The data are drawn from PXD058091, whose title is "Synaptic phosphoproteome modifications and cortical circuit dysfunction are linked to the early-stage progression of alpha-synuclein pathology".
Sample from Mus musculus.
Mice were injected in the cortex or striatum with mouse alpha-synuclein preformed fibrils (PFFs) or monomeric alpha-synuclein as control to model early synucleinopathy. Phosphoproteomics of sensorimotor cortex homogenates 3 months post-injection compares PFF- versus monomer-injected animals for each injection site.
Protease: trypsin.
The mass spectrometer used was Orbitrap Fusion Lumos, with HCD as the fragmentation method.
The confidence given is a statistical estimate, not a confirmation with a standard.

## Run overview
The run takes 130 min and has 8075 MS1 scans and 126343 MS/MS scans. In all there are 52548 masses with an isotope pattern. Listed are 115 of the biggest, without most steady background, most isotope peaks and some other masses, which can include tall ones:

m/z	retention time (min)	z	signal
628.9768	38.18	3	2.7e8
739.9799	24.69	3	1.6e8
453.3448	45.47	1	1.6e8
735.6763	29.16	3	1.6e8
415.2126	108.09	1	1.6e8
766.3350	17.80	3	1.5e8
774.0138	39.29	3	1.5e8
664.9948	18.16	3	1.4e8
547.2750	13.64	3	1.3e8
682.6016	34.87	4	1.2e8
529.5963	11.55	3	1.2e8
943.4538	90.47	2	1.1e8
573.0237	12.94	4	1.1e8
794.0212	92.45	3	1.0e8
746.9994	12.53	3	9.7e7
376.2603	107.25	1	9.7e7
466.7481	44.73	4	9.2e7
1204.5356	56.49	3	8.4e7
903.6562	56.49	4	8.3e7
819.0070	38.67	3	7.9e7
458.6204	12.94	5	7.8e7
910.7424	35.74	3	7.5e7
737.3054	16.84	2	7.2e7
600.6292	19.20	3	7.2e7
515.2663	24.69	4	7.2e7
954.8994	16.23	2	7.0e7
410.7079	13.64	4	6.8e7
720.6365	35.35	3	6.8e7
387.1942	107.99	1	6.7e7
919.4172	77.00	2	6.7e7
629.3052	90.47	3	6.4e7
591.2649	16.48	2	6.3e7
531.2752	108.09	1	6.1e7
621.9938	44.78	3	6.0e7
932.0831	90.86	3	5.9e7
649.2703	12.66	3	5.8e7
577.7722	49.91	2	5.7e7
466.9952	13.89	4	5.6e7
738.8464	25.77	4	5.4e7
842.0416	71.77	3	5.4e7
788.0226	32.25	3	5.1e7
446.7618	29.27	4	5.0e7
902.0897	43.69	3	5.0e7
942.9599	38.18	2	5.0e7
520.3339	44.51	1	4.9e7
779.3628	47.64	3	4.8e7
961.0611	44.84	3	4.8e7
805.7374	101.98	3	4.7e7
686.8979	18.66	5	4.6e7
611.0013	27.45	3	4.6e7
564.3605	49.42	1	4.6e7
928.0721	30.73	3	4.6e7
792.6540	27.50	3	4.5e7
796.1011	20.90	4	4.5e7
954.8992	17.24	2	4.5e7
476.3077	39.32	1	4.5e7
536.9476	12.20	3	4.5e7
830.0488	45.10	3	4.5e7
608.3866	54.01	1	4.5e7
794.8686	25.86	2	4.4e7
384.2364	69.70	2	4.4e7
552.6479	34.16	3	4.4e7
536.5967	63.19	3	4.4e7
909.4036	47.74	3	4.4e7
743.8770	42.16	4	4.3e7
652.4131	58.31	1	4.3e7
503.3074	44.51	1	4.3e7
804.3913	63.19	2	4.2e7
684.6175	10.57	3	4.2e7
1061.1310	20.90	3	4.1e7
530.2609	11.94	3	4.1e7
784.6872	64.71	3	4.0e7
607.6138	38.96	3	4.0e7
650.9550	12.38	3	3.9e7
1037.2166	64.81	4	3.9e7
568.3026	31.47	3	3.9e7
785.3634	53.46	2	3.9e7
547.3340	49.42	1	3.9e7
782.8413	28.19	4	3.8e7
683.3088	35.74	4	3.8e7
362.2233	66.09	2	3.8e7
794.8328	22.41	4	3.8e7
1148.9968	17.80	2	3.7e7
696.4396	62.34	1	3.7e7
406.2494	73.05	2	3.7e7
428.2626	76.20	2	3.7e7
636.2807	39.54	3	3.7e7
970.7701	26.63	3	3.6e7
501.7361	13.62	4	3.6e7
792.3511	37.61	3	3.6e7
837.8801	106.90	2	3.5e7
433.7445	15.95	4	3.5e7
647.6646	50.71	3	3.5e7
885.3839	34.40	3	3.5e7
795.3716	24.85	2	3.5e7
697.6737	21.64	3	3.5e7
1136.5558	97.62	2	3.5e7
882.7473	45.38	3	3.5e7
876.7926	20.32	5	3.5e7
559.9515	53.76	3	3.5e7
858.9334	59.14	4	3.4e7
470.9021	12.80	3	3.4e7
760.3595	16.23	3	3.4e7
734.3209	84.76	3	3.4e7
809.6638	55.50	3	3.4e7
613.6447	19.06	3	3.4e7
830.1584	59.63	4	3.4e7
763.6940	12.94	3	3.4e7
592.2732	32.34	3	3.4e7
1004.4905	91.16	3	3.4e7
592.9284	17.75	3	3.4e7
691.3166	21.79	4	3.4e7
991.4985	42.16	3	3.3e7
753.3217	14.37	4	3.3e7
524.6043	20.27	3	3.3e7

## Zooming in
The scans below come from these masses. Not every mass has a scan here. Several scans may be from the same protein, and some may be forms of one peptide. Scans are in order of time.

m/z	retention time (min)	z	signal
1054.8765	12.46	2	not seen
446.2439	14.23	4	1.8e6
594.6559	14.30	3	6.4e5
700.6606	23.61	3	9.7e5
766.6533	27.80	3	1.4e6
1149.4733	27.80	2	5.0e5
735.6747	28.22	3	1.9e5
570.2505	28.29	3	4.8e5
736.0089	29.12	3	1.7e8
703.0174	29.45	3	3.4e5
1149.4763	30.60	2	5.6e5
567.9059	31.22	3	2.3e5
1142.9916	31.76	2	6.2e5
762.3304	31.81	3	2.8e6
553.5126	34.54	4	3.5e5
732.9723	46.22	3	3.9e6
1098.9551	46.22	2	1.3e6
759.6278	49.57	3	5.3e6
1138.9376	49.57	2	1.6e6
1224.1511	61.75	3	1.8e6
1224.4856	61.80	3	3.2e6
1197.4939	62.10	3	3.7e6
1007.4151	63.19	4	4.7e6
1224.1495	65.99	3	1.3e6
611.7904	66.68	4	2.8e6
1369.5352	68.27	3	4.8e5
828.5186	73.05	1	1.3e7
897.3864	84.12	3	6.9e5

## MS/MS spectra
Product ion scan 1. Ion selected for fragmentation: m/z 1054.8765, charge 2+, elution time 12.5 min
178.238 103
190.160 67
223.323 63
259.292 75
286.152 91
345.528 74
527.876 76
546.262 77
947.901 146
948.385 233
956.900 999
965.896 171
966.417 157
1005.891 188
Peak assignments: 546.262 (y6) | 286.152 (b2 +RE) | 1005.891 (precursor-H3PO4++)
Possible peptides:
* RES[Phospho]DESGES[Phospho]APEEGGEGAR (20%)
* RES[Phospho]DES[Phospho]GESAPEEGGEGAR (20%)
* RESDES[Phospho]GES[Phospho]APEEGGEGAR (20%)
The peaks do not settle the modification site.
From: Autophagy-related protein 9A (Atg9a, Q68FE2), if the peptide is right

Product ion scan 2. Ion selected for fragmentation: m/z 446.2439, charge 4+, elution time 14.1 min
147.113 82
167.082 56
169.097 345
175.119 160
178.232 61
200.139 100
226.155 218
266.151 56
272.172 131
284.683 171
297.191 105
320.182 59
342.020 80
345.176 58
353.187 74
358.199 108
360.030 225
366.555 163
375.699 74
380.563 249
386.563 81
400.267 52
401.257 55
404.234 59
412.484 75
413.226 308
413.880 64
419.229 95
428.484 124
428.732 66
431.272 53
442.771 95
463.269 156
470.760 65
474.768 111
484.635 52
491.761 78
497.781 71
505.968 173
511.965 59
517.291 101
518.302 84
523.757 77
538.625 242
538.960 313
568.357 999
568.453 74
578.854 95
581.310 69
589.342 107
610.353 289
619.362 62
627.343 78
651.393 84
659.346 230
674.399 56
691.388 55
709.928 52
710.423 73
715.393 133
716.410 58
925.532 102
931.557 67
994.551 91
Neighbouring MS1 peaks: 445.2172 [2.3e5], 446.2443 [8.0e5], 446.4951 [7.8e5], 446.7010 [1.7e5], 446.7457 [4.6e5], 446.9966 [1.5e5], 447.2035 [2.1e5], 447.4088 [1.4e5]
Peak assignments: 175.119 (y1 +R) | 272.172 (y2 +P) | 400.267 (y3 +K) | 568.357 (y5 +PA) | 284.683 (y5++) | 715.393 (y6 +M[Oxidation]) | 358.199 (y6++) | 925.532 (y8 +PL) | 463.269 (y8++) | 659.346 (y11++ +PKS[Phospho]) | 538.625 (y14+++ +PAK) | 428.484 (y15++++ +P) | 169.097 (b2 +AP) | 266.151 (b3 +P) | 651.393 (y6-CH4SO) | 431.272 (y8-CH4SO++) | 994.551 (y9-H3PO4) | 497.781 (y9-H3PO4++) | 610.353 (y11-H3PO4++) | 627.343 (y11-CH4SO++) | 674.399 (y12-H3PO4++) | 200.139 (int. AK) | 226.155 (int. KP) | 297.191 (int. PAK) | 428.732 (y15++++ iso1) | 538.960 (y14+++ iso1)
Possible peptides:
* APPAKPKS[Phospho]PLM[Oxidation]PAKPR (99%)
From: Myelin-associated oligodendrocyte basic protein (Mobp, Q9D2P8)

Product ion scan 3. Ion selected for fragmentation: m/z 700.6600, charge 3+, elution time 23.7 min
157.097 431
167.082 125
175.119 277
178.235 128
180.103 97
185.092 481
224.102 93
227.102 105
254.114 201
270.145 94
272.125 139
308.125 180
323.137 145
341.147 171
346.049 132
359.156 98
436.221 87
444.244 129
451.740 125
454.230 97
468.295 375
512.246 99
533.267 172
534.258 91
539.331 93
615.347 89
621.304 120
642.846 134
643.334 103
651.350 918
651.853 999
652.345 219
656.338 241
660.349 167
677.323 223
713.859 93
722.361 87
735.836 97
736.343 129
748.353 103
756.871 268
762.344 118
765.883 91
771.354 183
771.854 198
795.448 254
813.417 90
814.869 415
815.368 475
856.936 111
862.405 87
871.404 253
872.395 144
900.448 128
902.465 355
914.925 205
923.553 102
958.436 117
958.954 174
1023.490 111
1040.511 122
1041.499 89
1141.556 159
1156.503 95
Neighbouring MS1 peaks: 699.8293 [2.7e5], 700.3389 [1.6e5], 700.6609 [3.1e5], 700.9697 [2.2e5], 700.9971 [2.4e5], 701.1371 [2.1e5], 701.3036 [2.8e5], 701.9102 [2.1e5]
Peak assignments: 175.119 (y1 +R) | 436.221 (y4 +SSS) | 533.267 (y5 +P) | 677.323 (y7 +GS) | 902.465 (y9 +PK) | 451.740 (y9++) | 1156.503 (y11 +SS[Phospho]) | 735.836 (y14++ +NVT) | 771.354 (y15++ +A) | 814.869 (y16++ +S) | 871.404 (y17++ +L) | 914.925 (y18++ +S) | 958.436 (y19++ +S) | 185.092 (b2 +SP) | 272.125 (b3 +S) | 359.156 (b4 +S) | 722.361 (y15-H3PO4++) | 762.344 (y15-H2O++) | 765.883 (y16-H3PO4++) | 862.405 (y17-H2O++) | 167.082 (b2-H2O) | 254.114 (b3-H2O) | 341.147 (b4-H2O) | 454.230 (b5-H2O) | 157.097 (a2) | 736.343 (y14++ iso1) | 771.854 (y15++ iso1) | 815.368 (y16++ iso1)
Possible peptides:
* SPSSLSANVTSS[Phospho]PKGSPSSSR (70%)
* SPSSLSANVTS[Phospho]SPKGSPSSSR (20%)
* SPSSLSANVT[Phospho]SSPKGSPSSSR (5%)
The peaks do not settle the modification site.
From: Ubiquitin carboxyl-terminal hydrolase 32 (Usp32, F8VPZ3)

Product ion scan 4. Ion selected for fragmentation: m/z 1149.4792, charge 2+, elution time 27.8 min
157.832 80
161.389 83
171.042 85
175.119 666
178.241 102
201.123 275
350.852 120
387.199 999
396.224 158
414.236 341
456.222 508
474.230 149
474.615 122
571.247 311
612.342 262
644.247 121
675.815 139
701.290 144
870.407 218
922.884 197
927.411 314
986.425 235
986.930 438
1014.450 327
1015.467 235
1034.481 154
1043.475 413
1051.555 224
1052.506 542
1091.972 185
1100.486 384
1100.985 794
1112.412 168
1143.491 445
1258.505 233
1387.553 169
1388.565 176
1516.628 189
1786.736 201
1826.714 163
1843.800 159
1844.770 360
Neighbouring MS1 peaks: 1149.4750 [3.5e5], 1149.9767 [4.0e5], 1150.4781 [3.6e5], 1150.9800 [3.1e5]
Peak assignments: 175.119 (y1 +R) | 387.199 (y3 +PD) | 1112.412 (y10) | 1091.972 (y20++) | 414.236 (b4) | 456.222 (y4-H3PO4) | 571.247 (y5-H3PO4) | 870.407 (y8-H3PO4) | 927.411 (y9-H3PO4) | 1014.450 (y10-H3PO4) | 1143.491 (y11-H3PO4) | 1258.505 (y12-H3PO4) | 1387.553 (y13-H3PO4) | 1786.736 (y17-H3PO4) | 986.425 (y19-H3PO4++) | 396.224 (b4-H2O) | 201.123 (a2) | 1100.486 (precursor-H3PO4++) | 986.930 (y19-H3PO4++ iso1) | 1100.985 (precursor-H3PO4++ iso1) | 1388.565 (y13-H3PO4 iso1)
Possible peptides:
* DLKGPSSQEDESGGLEDS[Phospho]PDR (99%)
From: Erythrocyte membrane protein band 4.1 like 1 (Epb41l1, E9PV14)

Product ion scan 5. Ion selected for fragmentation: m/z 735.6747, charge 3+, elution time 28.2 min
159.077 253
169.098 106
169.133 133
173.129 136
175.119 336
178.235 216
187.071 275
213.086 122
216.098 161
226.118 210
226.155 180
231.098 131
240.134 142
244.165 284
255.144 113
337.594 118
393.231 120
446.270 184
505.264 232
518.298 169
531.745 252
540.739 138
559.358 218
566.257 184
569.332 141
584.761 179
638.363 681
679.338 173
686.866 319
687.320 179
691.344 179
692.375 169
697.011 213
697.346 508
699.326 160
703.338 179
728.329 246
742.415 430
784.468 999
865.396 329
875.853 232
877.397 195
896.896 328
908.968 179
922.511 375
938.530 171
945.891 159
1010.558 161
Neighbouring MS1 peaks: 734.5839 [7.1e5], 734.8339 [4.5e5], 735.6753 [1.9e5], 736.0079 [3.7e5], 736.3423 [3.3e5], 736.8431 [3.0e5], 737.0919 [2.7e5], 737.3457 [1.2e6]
Peak assignments: 175.119 (y1 +R) | 446.270 (y4 +TLG) | 559.358 (y5 +L) | 784.468 (y8 +PGA) | 187.071 (b2 +DA) | 728.329 (b8) | 865.396 (b9 +H) | 540.739 (b11++ +SQ) | 566.257 (b6-H2O) | 531.745 (b11-H2O++) | 159.077 (a2) | 226.118 (int. PGA)
Possible peptides:
* DASPGRGSHSQSSS[Phospho]PGALTLGR (60%)
* DASPGRGSHSQSS[Phospho]SPGALTLGR (10%)
* DASPGRGSHSQS[Phospho]SSPGALTLGR (10%)
* DASPGRGSHS[Phospho]QSSSPGALTLGR (5%)
The peaks do not settle the modification site.
From: Synapsin-1 (Syn1, O88935)

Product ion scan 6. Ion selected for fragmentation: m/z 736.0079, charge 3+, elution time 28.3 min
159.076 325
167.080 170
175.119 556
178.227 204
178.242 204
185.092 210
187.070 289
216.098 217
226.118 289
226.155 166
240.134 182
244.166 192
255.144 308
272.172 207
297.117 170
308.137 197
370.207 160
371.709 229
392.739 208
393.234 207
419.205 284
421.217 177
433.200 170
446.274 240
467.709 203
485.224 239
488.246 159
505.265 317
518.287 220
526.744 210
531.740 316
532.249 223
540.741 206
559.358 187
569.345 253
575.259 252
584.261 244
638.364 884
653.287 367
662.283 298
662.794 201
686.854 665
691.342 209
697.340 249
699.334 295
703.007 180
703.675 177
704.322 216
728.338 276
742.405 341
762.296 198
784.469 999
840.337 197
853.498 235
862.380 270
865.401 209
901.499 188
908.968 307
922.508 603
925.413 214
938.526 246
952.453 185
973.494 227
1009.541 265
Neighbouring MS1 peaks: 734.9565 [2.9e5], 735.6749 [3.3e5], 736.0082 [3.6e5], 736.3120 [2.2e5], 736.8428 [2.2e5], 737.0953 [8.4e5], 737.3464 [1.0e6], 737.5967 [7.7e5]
Peak assignments: 175.119 (y1 +R) | 446.274 (y4 +TLG) | 559.358 (y5 +L) | 784.469 (y8 +PGA) | 392.739 (y8++) | 187.070 (b2 +DA) | 728.338 (b8) | 865.401 (b9 +H) | 433.200 (b9++) | 540.741 (b11++ +SQ) | 584.261 (b12++ +S) | 853.498 (y9-H3PO4) | 467.709 (b10-H2O++) | 531.740 (b11-H2O++) | 575.259 (b12-H2O++) | 662.283 (b14-H3PO4++) | 159.076 (a2) | 703.007 (precursor-H3PO4+++) | 226.118 (int. PGA)
Possible peptides:
* DASPGRGSHSQSSS[Phospho]PGALTLGR at M+1 (60%)
* DASPGRGSHS[Phospho]QSSSPGALTLGR at M+1 (20%)
* DASPGRGSHSQS[Phospho]SSPGALTLGR at M+1 (5%)
* DASPGRGSHSQSS[Phospho]SPGALTLGR at M+1 (5%)
The peaks do not settle the modification site.
From: Synapsin-1 (Syn1, O88935)

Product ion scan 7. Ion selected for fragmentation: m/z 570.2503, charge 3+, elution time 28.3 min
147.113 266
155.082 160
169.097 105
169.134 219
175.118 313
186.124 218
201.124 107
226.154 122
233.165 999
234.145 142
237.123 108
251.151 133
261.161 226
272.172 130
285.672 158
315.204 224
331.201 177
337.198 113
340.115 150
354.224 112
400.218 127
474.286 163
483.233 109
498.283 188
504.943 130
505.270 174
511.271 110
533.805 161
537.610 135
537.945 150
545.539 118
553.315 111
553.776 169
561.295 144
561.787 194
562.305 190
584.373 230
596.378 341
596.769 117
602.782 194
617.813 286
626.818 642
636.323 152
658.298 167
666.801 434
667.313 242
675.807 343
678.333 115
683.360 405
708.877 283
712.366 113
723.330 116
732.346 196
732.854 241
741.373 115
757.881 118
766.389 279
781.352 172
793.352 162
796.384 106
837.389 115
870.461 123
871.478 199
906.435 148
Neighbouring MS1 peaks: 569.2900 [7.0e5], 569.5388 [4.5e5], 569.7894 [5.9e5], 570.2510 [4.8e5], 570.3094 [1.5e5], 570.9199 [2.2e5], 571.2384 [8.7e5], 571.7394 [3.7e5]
Peak assignments: 147.113 (y1 +K) | 234.145 (y2 +S) | 331.201 (y3 +P) | 781.352 (y7) | 261.161 (b2 +FL) | 400.218 (y4-H3PO4) | 675.807 (y12-H3PO4++) | 732.346 (y13-H3PO4++) | 233.165 (a2)
Possible peptides:
* FLEQSRS[Phospho]PSVS[Phospho]PSK (70%)
* FLEQS[Phospho]RSPSVS[Phospho]PSK (15%)
* FLEQSRSPS[Phospho]VS[Phospho]PSK (5%)
The peaks do not settle the modification site.
From: Syndetin (Vps50, Q8CI71)

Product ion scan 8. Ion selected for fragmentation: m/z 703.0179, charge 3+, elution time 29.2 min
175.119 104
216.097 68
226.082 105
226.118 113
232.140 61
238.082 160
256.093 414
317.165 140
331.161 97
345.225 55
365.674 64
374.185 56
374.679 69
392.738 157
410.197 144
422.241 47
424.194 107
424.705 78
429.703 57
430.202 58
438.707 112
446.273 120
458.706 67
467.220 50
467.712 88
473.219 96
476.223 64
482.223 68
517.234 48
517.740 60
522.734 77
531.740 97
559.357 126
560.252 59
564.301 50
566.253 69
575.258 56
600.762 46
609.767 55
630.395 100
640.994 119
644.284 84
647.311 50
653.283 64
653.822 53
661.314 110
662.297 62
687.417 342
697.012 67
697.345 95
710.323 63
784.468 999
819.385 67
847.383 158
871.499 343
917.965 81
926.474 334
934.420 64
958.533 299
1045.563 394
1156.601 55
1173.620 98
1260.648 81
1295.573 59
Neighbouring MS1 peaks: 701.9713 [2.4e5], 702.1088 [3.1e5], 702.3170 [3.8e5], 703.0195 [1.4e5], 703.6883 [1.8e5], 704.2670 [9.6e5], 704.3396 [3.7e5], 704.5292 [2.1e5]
Peak assignments: 175.119 (y1 +R) | 232.140 (y2 +G) | 345.225 (y3 +L) | 446.273 (y4 +T) | 559.357 (y5 +L) | 630.395 (y6 +A) | 687.417 (y7 +G) | 784.468 (y8 +P) | 392.738 (y8++) | 871.499 (y9 +S) | 958.533 (y10 +S) | 1045.563 (y11 +S) | 1173.620 (y12 +Q) | 1260.648 (y13 +S) | 926.474 (y19++) | 640.994 (y20+++ +S[Dehydrated]) | 256.093 (b3 +DAS[Dehydrated]) | 710.323 (b8) | 847.383 (b9 +H) | 424.194 (b9++) | 934.420 (b10 +S) | 467.712 (b10++) | 531.740 (b11++ +Q) | 575.258 (b12++ +S) | 1156.601 (y12-NH3) | 917.965 (y19-NH3++) | 238.082 (b3-H2O) | 458.706 (b10-H2O++) | 522.734 (b11-H2O++) | 566.253 (b12-H2O++) | 609.767 (b13-H2O++) | 653.283 (b14-H2O++) | 819.385 (a9) | 697.012 (precursor-H2O+++) | 697.345 (precursor-NH3+++) | 216.097 (int. SQ) | 226.118 (int. PGA)
Possible peptides:
* DAS[Dehydrated]PGRGSHSQSSSPGALTLGR (50%)
* D[Dehydrated]ASPGRGSHSQSSSPGALTLGR (40%)
The peaks do not settle the modification site.
From: Synapsin-1 (Syn1, O88935)

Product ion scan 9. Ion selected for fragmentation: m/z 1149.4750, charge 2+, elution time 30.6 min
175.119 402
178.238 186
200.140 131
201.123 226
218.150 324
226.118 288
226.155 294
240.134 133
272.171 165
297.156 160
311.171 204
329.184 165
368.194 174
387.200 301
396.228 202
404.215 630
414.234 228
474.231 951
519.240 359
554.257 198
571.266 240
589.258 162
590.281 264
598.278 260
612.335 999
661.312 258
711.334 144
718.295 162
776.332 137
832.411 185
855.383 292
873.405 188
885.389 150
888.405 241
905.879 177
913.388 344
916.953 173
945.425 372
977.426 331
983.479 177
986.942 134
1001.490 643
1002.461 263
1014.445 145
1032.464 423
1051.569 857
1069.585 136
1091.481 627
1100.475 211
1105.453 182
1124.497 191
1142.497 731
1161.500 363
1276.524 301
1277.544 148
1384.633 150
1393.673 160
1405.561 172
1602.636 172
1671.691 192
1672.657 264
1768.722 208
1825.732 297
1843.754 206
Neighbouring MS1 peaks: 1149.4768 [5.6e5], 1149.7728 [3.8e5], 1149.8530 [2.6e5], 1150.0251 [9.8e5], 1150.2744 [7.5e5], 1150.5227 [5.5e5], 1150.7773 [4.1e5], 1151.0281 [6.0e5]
Same precursor as scan 4, but 3 min later. A modification may sit on another residue here, which would move the fragments between the two sites. Shared peaks include scan 4's b4, y1 and y3.
Peak assignments: 175.119 (y1 +R) | 387.200 (y3 +PD) | 474.231 (y4 +S) | 589.258 (y5 +D) | 718.295 (y6 +E) | 888.405 (y8 +GL) | 945.425 (y9 +G) | 1032.464 (y10 +S) | 1161.500 (y11 +E) | 1276.524 (y12 +D) | 1405.561 (y13 +E) | 414.234 (b4) | 1014.445 (y10-H2O) | 1602.636 (y15-H2O) | 1843.754 (y18-H3PO4) | 396.228 (b4-H2O) | 201.123 (a2) | 1100.475 (precursor-H3PO4++)
Possible peptides:
* DLKGPS[Phospho]SQEDESGGLEDSPDR (50%)
* DLKGPSS[Phospho]QEDESGGLEDSPDR (50%)
The peaks do not settle the modification site.
From: Erythrocyte membrane protein band 4.1 like 1 (Epb41l1, E9PV14)

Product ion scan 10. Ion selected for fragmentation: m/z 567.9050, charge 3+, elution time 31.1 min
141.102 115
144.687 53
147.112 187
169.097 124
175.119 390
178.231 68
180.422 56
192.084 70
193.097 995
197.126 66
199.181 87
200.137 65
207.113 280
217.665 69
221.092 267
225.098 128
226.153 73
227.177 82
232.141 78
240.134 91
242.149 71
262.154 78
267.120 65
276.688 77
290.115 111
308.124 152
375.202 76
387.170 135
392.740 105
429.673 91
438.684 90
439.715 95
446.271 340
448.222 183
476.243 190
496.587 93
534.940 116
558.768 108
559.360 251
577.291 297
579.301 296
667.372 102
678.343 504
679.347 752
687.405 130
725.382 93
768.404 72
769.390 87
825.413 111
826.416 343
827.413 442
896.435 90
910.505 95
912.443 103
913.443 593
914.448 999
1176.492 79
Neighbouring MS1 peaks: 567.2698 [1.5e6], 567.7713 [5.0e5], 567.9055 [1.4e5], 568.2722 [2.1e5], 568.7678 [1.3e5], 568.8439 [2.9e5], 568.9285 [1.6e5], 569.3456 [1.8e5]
Peak assignments: 175.119 (y1 +R) | 232.141 (y2 +G) | 446.271 (y4 +TL) | 559.360 (y5 +L) | 687.405 (y7 +GA) | 392.740 (y8++ +P) | 476.243 (y9++ +S[Phospho])
Possible peptides:
* GSHS[Phospho]QSSS[Phospho]PGALTLGR (30%)
* GS[Phospho]HSQSSS[Phospho]PGALTLGR (20%)
* GSHSQS[Phospho]SS[Phospho]PGALTLGR (10%)
* GSHSQSS[Phospho]S[Phospho]PGALTLGR (10%)
The peaks do not settle the modification site.
From: Synapsin-1 (Syn1, O88935), if the peptide is right
Further peaks fit a co-eluting peptide: GYSFTTTAER [z=2] - 221.092 (b2) | 308.124 (b3) | 375.202 (y3) | 577.291 (y5) | 678.343 (y6) | 825.413 (y7) | 912.443 (y8)

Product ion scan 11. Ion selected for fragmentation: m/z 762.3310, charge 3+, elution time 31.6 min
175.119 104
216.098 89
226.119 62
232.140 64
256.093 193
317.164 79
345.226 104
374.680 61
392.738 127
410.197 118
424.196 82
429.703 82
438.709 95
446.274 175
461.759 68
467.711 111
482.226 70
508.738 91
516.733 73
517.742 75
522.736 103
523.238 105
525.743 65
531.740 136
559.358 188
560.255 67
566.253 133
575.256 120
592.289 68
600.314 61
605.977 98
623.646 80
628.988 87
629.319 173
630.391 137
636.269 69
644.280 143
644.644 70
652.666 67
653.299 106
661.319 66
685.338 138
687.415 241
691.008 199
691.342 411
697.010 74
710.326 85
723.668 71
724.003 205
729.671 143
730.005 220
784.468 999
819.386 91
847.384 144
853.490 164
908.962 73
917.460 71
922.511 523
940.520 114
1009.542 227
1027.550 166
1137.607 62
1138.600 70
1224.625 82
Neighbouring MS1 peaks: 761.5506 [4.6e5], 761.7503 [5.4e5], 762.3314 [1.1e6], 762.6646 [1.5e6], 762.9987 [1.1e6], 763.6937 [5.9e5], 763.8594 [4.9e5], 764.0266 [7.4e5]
Peak assignments: 175.119 (y1 +R) | 232.140 (y2 +G) | 345.226 (y3 +L) | 446.274 (y4 +T) | 559.358 (y5 +L) | 630.391 (y6 +A) | 687.415 (y7 +G) | 784.468 (y8 +P) | 392.738 (y8++) | 644.644 (y19+++) | 853.490 (y9-H3PO4) | 940.520 (y10-H3PO4) | 1027.550 (y11-H3PO4) | 917.460 (y19-H3PO4++) | 256.093 (b3-H3PO4) | 710.326 (b8-H3PO4) | 847.384 (b9-H3PO4) | 424.196 (b9-H3PO4++) | 467.711 (b10-H3PO4++) | 531.740 (b11-H3PO4++) | 575.256 (b12-H3PO4++) | 729.671 (precursor-H3PO4+++) | 216.098 (int. SQ) | 226.119 (int. PGA) | 730.005 (precursor-H3PO4+++ iso1)
Possible peptides:
* DAS[Phospho]PGRGSHSQSSS[Phospho]PGALTLGR (90%)
From: Synapsin-1 (Syn1, O88935)

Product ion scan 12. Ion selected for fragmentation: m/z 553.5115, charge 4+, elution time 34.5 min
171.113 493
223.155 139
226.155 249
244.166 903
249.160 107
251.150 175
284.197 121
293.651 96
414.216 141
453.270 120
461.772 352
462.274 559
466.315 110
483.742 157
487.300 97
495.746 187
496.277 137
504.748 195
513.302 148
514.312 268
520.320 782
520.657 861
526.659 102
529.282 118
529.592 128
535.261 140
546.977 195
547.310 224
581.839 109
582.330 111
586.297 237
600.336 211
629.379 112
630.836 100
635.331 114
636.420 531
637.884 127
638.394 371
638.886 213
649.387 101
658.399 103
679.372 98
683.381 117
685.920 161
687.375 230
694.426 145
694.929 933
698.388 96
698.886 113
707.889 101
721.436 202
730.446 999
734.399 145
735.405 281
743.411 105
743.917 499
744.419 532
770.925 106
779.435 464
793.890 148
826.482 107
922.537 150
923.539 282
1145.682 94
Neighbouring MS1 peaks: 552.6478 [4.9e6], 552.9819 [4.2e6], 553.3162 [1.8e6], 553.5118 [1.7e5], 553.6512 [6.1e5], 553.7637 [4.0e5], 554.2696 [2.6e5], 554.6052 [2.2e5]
Peak assignments: 586.297 (y5) | 293.651 (y5++) | 483.742 (y8++ +HKD) | 414.216 (b3 +YIH) | 793.890 (y14-H3PO4++) | 249.160 (a2)
Possible peptides:
* YIHLPEES[Phospho]PVHKDPQGER (60%)
From: Erythrocyte membrane protein band 4.1 like 1 (Epb41l1, E9PV14), if the peptide is right

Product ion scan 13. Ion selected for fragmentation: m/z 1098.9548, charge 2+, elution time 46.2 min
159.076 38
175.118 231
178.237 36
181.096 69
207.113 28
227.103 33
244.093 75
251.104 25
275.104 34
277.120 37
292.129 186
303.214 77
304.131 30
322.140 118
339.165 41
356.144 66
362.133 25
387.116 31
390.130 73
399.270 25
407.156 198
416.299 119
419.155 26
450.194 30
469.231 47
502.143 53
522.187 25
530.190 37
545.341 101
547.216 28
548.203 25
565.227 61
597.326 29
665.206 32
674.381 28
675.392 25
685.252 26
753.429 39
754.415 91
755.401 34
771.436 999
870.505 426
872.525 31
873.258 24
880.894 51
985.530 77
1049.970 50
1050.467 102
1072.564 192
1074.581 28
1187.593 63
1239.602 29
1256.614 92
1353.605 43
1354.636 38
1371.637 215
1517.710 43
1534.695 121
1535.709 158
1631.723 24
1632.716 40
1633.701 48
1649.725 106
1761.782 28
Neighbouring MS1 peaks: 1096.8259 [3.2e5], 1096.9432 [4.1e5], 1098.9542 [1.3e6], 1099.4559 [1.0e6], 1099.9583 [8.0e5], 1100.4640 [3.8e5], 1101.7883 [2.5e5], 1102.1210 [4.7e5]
Peak assignments: 175.118 (y1 +R) | 303.214 (y2 +K) | 416.299 (y3 +L) | 545.341 (y4 +E) | 674.381 (y5 +E) | 771.436 (y6 +P) | 870.505 (y7 +V) | 985.530 (y8 +D) | 1072.564 (y9 +S) | 1187.593 (y10 +D) | 159.076 (b2 +SA) | 322.140 (b3 +Y) | 450.194 (b4 +Q) | 565.227 (b5 +D) | 399.270 (y3-NH3) | 753.429 (y6-H2O) | 754.415 (y6-NH3) | 1256.614 (y11-H3PO4) | 1371.637 (y12-H3PO4) | 1534.695 (y13-H3PO4) | 1649.725 (y14-H3PO4) | 304.131 (b3-H2O) | 547.216 (b5-H2O) | 548.203 (b5-NH3) | 1049.970 (precursor-H3PO4++) | 227.103 (int. PE) | 244.093 (int. QD) | 292.129 (int. YQ) | 356.144 (int. PEE) | 407.156 (int. YQD) | 469.231 (int. PEEL) | 597.326 (int. PEELK) | 1050.467 (precursor-H3PO4++ iso1) | 1535.709 (y13-H3PO4 iso1)
Possible peptides:
* SAYQDYDS[Phospho]DSDVPEELKR (99%)
From: Syndetin (Vps50, Q8CI71)

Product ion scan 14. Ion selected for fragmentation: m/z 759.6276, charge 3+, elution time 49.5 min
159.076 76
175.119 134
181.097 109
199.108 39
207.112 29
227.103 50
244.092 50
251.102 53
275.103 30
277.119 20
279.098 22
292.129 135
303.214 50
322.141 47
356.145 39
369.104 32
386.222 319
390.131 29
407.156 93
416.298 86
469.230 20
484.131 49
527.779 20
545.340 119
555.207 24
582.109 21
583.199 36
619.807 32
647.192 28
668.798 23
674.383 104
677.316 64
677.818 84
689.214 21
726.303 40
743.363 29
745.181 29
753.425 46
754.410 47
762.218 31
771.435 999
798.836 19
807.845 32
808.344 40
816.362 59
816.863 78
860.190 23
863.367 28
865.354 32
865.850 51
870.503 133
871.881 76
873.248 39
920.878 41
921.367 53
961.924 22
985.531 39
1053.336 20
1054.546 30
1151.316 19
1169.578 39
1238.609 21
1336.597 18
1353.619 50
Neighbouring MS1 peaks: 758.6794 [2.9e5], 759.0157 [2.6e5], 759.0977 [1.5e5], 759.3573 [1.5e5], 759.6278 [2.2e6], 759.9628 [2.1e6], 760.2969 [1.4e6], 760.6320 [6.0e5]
Against scan 13, this peptide measures about 79.97 Da heavier. The peaks in common include scan 13's y1, y2, y3, y4, y5, y6, y7 and y8.
Peak assignments: 175.119 (y1 +R) | 303.214 (y2 +K) | 416.298 (y3 +L) | 545.340 (y4 +E) | 674.383 (y5 +E) | 771.435 (y6 +P) | 386.222 (y6++) | 870.503 (y7 +V) | 985.531 (y8 +D) | 159.076 (b2 +SA) | 322.141 (b3 +Y) | 753.425 (y6-H2O) | 754.410 (y6-NH3) | 1054.546 (y9-H3PO4) | 527.779 (y9-H3PO4++) | 1169.578 (y10-H3PO4) | 668.798 (y11-H3PO4++) | 726.303 (y12-H3PO4++) | 865.354 (y14-H3PO4++) | 199.108 (int. PE-CO) | 227.103 (int. PE) | 244.092 (int. QD) | 251.102 (int. DY-CO) | 279.098 (int. DY) | 292.129 (int. YQ) | 356.145 (int. PEE) | 407.156 (int. YQD) | 469.230 (int. PEEL) | 865.850 (y14-H3PO4++ iso1)
Possible peptides:
* SAYQDYDS[Phospho]DS[Phospho]DVPEELKR (98%)
From: Syndetin (Vps50, Q8CI71)

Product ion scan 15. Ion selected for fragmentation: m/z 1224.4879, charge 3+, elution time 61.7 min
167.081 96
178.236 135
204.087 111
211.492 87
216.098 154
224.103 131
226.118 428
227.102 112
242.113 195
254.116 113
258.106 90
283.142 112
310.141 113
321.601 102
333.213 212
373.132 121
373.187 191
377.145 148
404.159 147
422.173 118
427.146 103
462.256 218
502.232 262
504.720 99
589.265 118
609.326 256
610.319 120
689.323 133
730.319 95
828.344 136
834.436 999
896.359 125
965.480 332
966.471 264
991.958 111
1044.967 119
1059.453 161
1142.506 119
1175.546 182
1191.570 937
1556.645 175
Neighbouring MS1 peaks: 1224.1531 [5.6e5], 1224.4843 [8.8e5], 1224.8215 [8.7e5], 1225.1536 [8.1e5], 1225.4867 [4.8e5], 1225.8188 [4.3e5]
Peak assignments: 333.213 (y3 +SVK) | 462.256 (y4 +E) | 609.326 (y5 +F) | 834.436 (y7 +PQ) | 965.480 (y8 +M) | 1191.570 (y10 +PE) | 730.319 (y12++ +ST[Phospho]) | 242.113 (b3 +GPS) | 224.103 (b3-H2O) | 216.098 (int. SQ) | 226.118 (int. PQ) | 227.102 (int. PE) | 258.106 (int. QE) | 373.132 (int. QED) | 373.187 (int. PQF) | 502.232 (int. PQFE) | 589.265 (int. PQFES)
Possible peptides:
* GPSSQEDESGGLEDS[Phospho]PDRGAC[Carbamidomethyl]ST[Phospho]PEMPQFESVK at M+1 (25%)
* GPSSQEDESGGLEDS[Phospho]PDRGAC[Carbamidomethyl]S[Phospho]TPEMPQFESVK at M+1 (15%)
* GPSSQEDES[Phospho]GGLEDS[Phospho]PDRGAC[Carbamidomethyl]STPEMPQFESVK at M+1 (10%)
* GPSSQEDES[Phospho]GGLEDSPDRGAC[Carbamidomethyl]ST[Phospho]PEMPQFESVK at M+1 (10%)
The peaks do not settle the modification site.
From: Erythrocyte membrane protein band 4.1 like 1 (Epb41l1, E9PV14), if the peptide is right

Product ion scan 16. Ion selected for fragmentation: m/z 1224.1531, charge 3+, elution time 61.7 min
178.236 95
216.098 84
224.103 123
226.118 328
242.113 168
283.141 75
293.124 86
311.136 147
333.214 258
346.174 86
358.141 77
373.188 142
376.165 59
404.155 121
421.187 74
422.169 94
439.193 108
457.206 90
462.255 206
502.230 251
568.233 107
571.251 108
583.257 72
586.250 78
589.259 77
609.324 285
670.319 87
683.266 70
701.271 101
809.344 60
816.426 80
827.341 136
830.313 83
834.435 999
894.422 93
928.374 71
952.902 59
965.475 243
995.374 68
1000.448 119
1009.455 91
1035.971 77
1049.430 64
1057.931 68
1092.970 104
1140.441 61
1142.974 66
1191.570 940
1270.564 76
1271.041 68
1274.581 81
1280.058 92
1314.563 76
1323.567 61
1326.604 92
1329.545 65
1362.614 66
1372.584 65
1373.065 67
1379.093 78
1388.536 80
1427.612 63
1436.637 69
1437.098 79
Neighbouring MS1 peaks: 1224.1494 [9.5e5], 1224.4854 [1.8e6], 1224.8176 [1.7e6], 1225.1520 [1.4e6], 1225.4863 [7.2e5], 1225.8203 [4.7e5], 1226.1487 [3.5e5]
Peak assignments: 333.214 (y3 +SVK) | 462.255 (y4 +E) | 609.324 (y5 +F) | 834.435 (y7 +PQ) | 965.475 (y8 +M) | 1191.570 (y10 +PE) | 1372.584 (y11 +T[Phospho]) | 242.113 (b3 +GPS) | 457.206 (b5 +SQ) | 586.250 (b6 +E) | 701.271 (b7 +D) | 830.313 (b8 +E) | 1388.536 (b14) | 816.426 (y7-H2O) | 1009.455 (y18-H3PO4++) | 224.103 (b3-H2O) | 311.136 (b4-H2O) | 439.193 (b5-H2O) | 568.233 (b6-H2O) | 683.266 (b7-H2O) | 216.098 (int. SQ) | 226.118 (int. PQ) | 358.141 (int. PEM) | 373.188 (int. PQF) | 502.230 (int. PQFE) | 583.257 (int. PEMPQ) | 589.259 (int. PQFES)
Possible peptides:
* GPSSQEDESGGLEDS[Phospho]PDRGAC[Carbamidomethyl]ST[Phospho]PEMPQFESVK (70%)
* GPSSQEDESGGLEDS[Phospho]PDRGAC[Carbamidomethyl]S[Phospho]TPEMPQFESVK (10%)
* GPSSQEDESGGLEDSPDRGAC[Carbamidomethyl]S[Phospho]T[Phospho]PEMPQFESVK (5%)
The peaks do not settle the modification site.
From: Erythrocyte membrane protein band 4.1 like 1 (Epb41l1, E9PV14)

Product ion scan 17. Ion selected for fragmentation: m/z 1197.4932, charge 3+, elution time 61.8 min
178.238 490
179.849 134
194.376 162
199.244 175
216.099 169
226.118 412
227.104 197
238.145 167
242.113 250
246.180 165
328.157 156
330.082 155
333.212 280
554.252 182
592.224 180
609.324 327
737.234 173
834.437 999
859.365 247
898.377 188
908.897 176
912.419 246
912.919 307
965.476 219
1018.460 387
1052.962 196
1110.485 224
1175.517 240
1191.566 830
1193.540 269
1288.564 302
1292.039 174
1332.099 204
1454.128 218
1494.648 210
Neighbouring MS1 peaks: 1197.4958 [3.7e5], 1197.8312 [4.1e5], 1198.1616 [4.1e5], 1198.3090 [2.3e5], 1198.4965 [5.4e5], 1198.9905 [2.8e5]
Peak assignments: 246.180 (y2 +VK) | 333.212 (y3 +S) | 609.324 (y5 +FE) | 834.437 (y7 +PQ) | 965.476 (y8 +M) | 1191.566 (y10 +PE) | 912.419 (y16++) | 1018.460 (y18++ +PD) | 242.113 (b3 +GPS) | 1052.962 (y19-H3PO4++) | 1110.485 (y20-H3PO4++) | 1288.564 (y24-H3PO4++) | 1332.099 (y25-H3PO4++) | 1454.128 (y27-H3PO4++) | 216.099 (int. SQ) | 226.118 (int. PQ) | 227.104 (int. PE) | 912.919 (y16++ iso1)
Possible peptides:
* GPSSQEDESGGLEDS[Phospho]PDRGAC[Carbamidomethyl]STPEMPQFESVK (90%)
From: Erythrocyte membrane protein band 4.1 like 1 (Epb41l1, E9PV14)

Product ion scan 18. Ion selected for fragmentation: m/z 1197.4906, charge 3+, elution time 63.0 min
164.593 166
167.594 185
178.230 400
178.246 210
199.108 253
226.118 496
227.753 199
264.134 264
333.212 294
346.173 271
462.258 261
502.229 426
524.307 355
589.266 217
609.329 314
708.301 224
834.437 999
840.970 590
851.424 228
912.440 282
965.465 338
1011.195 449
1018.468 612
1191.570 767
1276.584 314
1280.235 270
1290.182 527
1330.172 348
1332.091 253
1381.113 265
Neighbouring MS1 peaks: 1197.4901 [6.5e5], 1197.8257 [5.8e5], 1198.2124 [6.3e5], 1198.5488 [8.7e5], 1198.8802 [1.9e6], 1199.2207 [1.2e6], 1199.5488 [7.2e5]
Same precursor as scan 17. The peaks in common include that scan's y3, y5, y7, y8, y10, y16++ and y18++.
Peak assignments: 333.212 (y3 +SVK) | 462.258 (y4 +E) | 609.329 (y5 +F) | 834.437 (y7 +PQ) | 965.465 (y8 +M) | 1191.570 (y10 +PE) | 912.440 (y16++) | 1018.468 (y18++ +PD) | 1332.091 (y25-H3PO4++) | 502.229 (int. PQFE) | 589.266 (int. PQFES)
Possible peptides:
* GPSSQEDESGGLEDS[Phospho]PDRGAC[Carbamidomethyl]STPEMPQFESVK (70%)
* GPSSQEDES[Phospho]GGLEDSPDRGAC[Carbamidomethyl]STPEMPQFESVK (10%)
The peaks do not settle the modification site.
From: Erythrocyte membrane protein band 4.1 like 1 (Epb41l1, E9PV14)

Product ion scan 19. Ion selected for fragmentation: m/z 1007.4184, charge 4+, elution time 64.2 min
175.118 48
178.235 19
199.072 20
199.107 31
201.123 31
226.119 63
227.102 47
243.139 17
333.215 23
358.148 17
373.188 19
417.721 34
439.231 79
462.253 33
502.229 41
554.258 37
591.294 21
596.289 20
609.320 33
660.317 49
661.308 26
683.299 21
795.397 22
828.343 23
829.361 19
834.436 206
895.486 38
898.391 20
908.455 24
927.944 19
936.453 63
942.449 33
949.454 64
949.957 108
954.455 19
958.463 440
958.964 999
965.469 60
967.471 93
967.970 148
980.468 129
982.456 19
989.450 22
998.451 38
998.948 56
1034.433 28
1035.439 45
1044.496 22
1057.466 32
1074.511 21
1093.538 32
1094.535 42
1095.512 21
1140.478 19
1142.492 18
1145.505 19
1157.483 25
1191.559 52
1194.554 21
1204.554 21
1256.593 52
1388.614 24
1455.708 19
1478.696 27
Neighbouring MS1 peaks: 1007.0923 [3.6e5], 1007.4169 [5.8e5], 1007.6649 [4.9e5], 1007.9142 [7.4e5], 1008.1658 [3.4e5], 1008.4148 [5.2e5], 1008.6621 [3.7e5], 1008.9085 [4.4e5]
Peak assignments: 333.215 (y3 +SVK) | 462.253 (y4 +E) | 609.320 (y5 +F) | 834.436 (y7 +PQ) | 417.721 (y7++) | 965.469 (y8 +M) | 1094.535 (y9 +E) | 1191.559 (y10 +P) | 596.289 (y10++) | 942.449 (b9) | 1057.466 (b10 +D) | 1140.478 (b21++) | 199.107 (b4-NH3++) | 795.397 (b8-H2O) | 201.123 (a2)
Possible peptides:
* DLKGPSSQEDESGGLEDS[Phospho]PDRGAC[Carbamidomethyl]ST[Phospho]PEMPQFESVK (30%)
* DLKGPSSQEDESGGLEDS[Phospho]PDRGAC[Carbamidomethyl]S[Phospho]TPEMPQFESVK (15%)
* DLKGPSSQEDES[Phospho]GGLEDSPDRGAC[Carbamidomethyl]ST[Phospho]PEMPQFESVK (10%)
* DLKGPSSQEDES[Phospho]GGLEDS[Phospho]PDRGAC[Carbamidomethyl]STPEMPQFESVK (10%)
The peaks do not settle the modification site.
From: Erythrocyte membrane protein band 4.1 like 1 (Epb41l1, E9PV14), if the peptide is right

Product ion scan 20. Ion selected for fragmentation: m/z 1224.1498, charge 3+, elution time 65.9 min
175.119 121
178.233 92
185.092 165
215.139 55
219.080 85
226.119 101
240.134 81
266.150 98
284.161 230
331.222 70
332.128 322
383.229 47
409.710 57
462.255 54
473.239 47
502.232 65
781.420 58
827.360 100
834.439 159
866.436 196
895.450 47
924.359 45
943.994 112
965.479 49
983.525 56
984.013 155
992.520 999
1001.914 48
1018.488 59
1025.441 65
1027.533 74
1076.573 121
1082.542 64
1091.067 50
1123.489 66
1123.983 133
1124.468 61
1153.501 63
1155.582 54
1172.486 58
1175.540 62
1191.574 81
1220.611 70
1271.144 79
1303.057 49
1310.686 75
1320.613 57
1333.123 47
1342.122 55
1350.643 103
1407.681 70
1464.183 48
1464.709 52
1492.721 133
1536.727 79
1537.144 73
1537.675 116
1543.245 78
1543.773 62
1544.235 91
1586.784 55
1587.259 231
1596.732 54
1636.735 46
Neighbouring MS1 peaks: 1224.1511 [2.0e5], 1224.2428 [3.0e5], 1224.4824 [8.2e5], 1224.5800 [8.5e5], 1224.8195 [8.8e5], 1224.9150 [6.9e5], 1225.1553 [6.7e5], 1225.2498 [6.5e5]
Peak assignments: 462.255 (y4) | 834.439 (y7 +PQF) | 965.479 (y8 +M) | 1191.574 (y10 +PE)
Possible peptides:
* GPSSQEDESGGLEDS[Phospho]PDRGAC[Carbamidomethyl]ST[Phospho]PEMPQFESVK (10%)
* GPSSQEDESGGLEDSPDRGAC[Carbamidomethyl]S[Phospho]T[Phospho]PEMPQFESVK (5%)
* GPSS[Phospho]QEDESGGLEDSPDRGAC[Carbamidomethyl]ST[Phospho]PEMPQFESVK (5%)
* GPS[Phospho]SQEDESGGLEDSPDRGAC[Carbamidomethyl]ST[Phospho]PEMPQFESVK (5%)
The peaks do not settle the modification site.
From: Erythrocyte membrane protein band 4.1 like 1 (Epb41l1, E9PV14), if the peptide is right

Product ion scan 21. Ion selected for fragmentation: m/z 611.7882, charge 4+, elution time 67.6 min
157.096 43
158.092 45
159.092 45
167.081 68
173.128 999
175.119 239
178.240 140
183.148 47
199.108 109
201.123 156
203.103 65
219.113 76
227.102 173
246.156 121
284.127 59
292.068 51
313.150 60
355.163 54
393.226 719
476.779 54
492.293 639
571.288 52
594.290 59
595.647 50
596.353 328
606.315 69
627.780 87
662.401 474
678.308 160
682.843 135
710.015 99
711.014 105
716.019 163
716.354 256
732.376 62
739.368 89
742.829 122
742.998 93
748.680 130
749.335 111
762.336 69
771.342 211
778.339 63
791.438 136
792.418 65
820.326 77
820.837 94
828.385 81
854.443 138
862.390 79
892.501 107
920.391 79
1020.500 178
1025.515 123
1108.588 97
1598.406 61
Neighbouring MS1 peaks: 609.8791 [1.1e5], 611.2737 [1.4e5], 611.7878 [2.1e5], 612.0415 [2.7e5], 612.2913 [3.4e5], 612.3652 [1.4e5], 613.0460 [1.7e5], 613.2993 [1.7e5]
Peak assignments: 175.119 (y1 +R) | 246.156 (y2 +A) | 393.226 (y3 +F) | 492.293 (y4 +V) | 662.401 (y6 +GL) | 791.438 (y7 +E) | 892.501 (y8 +T) | 748.680 (y19+++) | 201.123 (b2 +SL) | 571.288 (b10++) | 920.391 (b16++) | 158.092 (y1-NH3) | 173.128 (a2) | 199.108 (int. PE-CO) | 219.113 (int. FA) | 227.102 (int. PE)
Possible peptides:
* SLPELDRDKSDS[Phospho]ETEGLVFAR (60%)
* SLPELDRDKS[Phospho]DSETEGLVFAR (35%)
The peaks do not settle the modification site.
From: Erythrocyte membrane protein band 4.1 like 1 (Epb41l1, E9PV14)

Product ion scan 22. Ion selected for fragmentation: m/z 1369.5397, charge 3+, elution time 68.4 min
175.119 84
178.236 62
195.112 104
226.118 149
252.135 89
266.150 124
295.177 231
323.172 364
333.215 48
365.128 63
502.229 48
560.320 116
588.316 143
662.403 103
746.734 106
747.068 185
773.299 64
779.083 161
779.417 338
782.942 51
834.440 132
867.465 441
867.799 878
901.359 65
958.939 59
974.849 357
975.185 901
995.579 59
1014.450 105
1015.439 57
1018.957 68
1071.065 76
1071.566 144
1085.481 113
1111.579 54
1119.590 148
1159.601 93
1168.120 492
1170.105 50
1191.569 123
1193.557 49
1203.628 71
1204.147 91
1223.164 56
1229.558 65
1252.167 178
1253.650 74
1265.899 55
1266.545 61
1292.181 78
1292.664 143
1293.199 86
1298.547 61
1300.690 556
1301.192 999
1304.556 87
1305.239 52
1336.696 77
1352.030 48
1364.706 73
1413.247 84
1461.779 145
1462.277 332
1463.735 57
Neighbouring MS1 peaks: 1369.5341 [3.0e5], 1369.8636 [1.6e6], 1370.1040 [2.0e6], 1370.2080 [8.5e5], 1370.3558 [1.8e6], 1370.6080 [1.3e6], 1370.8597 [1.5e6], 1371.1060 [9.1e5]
Peak assignments: no ion series assigned
Possible peptides: not identified

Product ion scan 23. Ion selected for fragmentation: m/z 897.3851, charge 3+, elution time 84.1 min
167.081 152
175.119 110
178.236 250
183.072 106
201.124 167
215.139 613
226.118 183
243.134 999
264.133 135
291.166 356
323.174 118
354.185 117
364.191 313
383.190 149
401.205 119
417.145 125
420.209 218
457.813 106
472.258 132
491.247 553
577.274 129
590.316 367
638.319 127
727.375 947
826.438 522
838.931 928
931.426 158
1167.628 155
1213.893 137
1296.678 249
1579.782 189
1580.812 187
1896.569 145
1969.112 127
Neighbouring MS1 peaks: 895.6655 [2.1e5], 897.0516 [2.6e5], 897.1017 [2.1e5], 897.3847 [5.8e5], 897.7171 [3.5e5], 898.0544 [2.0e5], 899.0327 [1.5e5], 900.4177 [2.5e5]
Peak assignments: 291.166 (y3 +GSK) | 420.209 (y4 +E) | 491.247 (y5 +A) | 590.316 (y6 +V) | 727.375 (y7 +H) | 364.191 (y7++) | 826.438 (y8 +V) | 1167.628 (y11 +DLL) | 1296.678 (y12 +E) | 838.931 (y16++) | 243.134 (b2 +LE) | 401.205 (b4 +AS) | 383.190 (b4-H2O) | 215.139 (a2)
Possible peptides:
* LEASYS[Phospho]DS[Phospho]PPGEEDLLVHVAEGSK at M+1 (55%)
* LEASY[Phospho]SDS[Phospho]PPGEEDLLVHVAEGSK at M+1 (25%)
* LEAS[Phospho]YSDS[Phospho]PPGEEDLLVHVAEGSK at M+1 (10%)
The peaks do not settle the modification site.
From: Autophagy-related protein 9A (Atg9a, Q68FE2)

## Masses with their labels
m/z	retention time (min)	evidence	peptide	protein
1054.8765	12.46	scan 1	RES[Phospho]DESGES[Phospho]APEEGGEGAR (only a guess)	Atg9a, if the peptide is right
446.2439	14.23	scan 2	APPAKPKS[Phospho]PLM[Oxidation]PAKPR	Mobp
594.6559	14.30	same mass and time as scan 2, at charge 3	APPAKPKS[Phospho]PLM[Oxidation]PAKPR	Mobp
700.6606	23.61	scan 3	SPSSLSANVTSS[Phospho]PKGSPSSSR (site uncertain)	Usp32
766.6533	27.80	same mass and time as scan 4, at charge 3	DLKGPSSQEDESGGLEDS[Phospho]PDR	Epb41l1
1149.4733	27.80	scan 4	DLKGPSSQEDESGGLEDS[Phospho]PDR	Epb41l1
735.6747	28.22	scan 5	DASPGRGSHSQSSS[Phospho]PGALTLGR (site uncertain)	Syn1
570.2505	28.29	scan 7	FLEQSRS[Phospho]PSVS[Phospho]PSK (site uncertain)	Vps50
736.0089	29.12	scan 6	DASPGRGSHSQSSS[Phospho]PGALTLGR at M+1 (site uncertain)	Syn1
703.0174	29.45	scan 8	DAS[Dehydrated]PGRGSHSQSSSPGALTLGR (site uncertain)	Syn1
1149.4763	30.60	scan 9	DLKGPS[Phospho]SQEDESGGLEDSPDR (site uncertain)	Epb41l1
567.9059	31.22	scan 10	GSHS[Phospho]QSSS[Phospho]PGALTLGR (only a guess)	Syn1, if the peptide is right
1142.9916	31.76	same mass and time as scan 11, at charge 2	DAS[Phospho]PGRGSHSQSSS[Phospho]PGALTLGR	Syn1
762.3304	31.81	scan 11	DAS[Phospho]PGRGSHSQSSS[Phospho]PGALTLGR	Syn1
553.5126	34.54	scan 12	YIHLPEES[Phospho]PVHKDPQGER (uncertain)	Epb41l1, if the peptide is right
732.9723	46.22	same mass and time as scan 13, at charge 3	SAYQDYDS[Phospho]DSDVPEELKR	Vps50
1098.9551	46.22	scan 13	SAYQDYDS[Phospho]DSDVPEELKR	Vps50
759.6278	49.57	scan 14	SAYQDYDS[Phospho]DS[Phospho]DVPEELKR	Vps50
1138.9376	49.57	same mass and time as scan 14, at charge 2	SAYQDYDS[Phospho]DS[Phospho]DVPEELKR	Vps50
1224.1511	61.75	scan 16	GPSSQEDESGGLEDS[Phospho]PDRGAC[Carbamidomethyl]ST[Phospho]PEMPQFESVK (site uncertain)	Epb41l1
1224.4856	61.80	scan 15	GPSSQEDESGGLEDS[Phospho]PDRGAC[Carbamidomethyl]ST[Phospho]PEMPQFESVK at M+1 (only a guess)	Epb41l1, if the peptide is right
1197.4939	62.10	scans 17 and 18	GPSSQEDESGGLEDS[Phospho]PDRGAC[Carbamidomethyl]STPEMPQFESVK	Epb41l1
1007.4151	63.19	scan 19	DLKGPSSQEDESGGLEDS[Phospho]PDRGAC[Carbamidomethyl]ST[Phospho]PEMPQFESVK (only a guess)	Epb41l1, if the peptide is right
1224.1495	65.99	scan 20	GPSSQEDESGGLEDS[Phospho]PDRGAC[Carbamidomethyl]ST[Phospho]PEMPQFESVK (only a guess)	Epb41l1, if the peptide is right
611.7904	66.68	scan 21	SLPELDRDKSDS[Phospho]ETEGLVFAR (site uncertain)	Epb41l1
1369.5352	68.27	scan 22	unassigned	-
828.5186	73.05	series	probably a PEG-type polymer or detergent, in a series with steps of C2H4O	-
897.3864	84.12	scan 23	LEASYS[Phospho]DS[Phospho]PPGEEDLLVHVAEGSK at M+1 (site uncertain)	Atg9a

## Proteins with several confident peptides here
- Scans 4, 9, 16, 17, 18 and 21: 3 peptides of Erythrocyte membrane protein band 4.1 like 1 (Epb41l1, E9PV14). These scans cover residues 1316-1372 of its 1556 residues. Scans 12, 15, 19 and 20 may belong here too.
- Scans 7, 13 and 14: 2 peptides of Syndetin (Vps50, Q8CI71). These scans cover residues 488-501 and 552-569 of its 964 residues.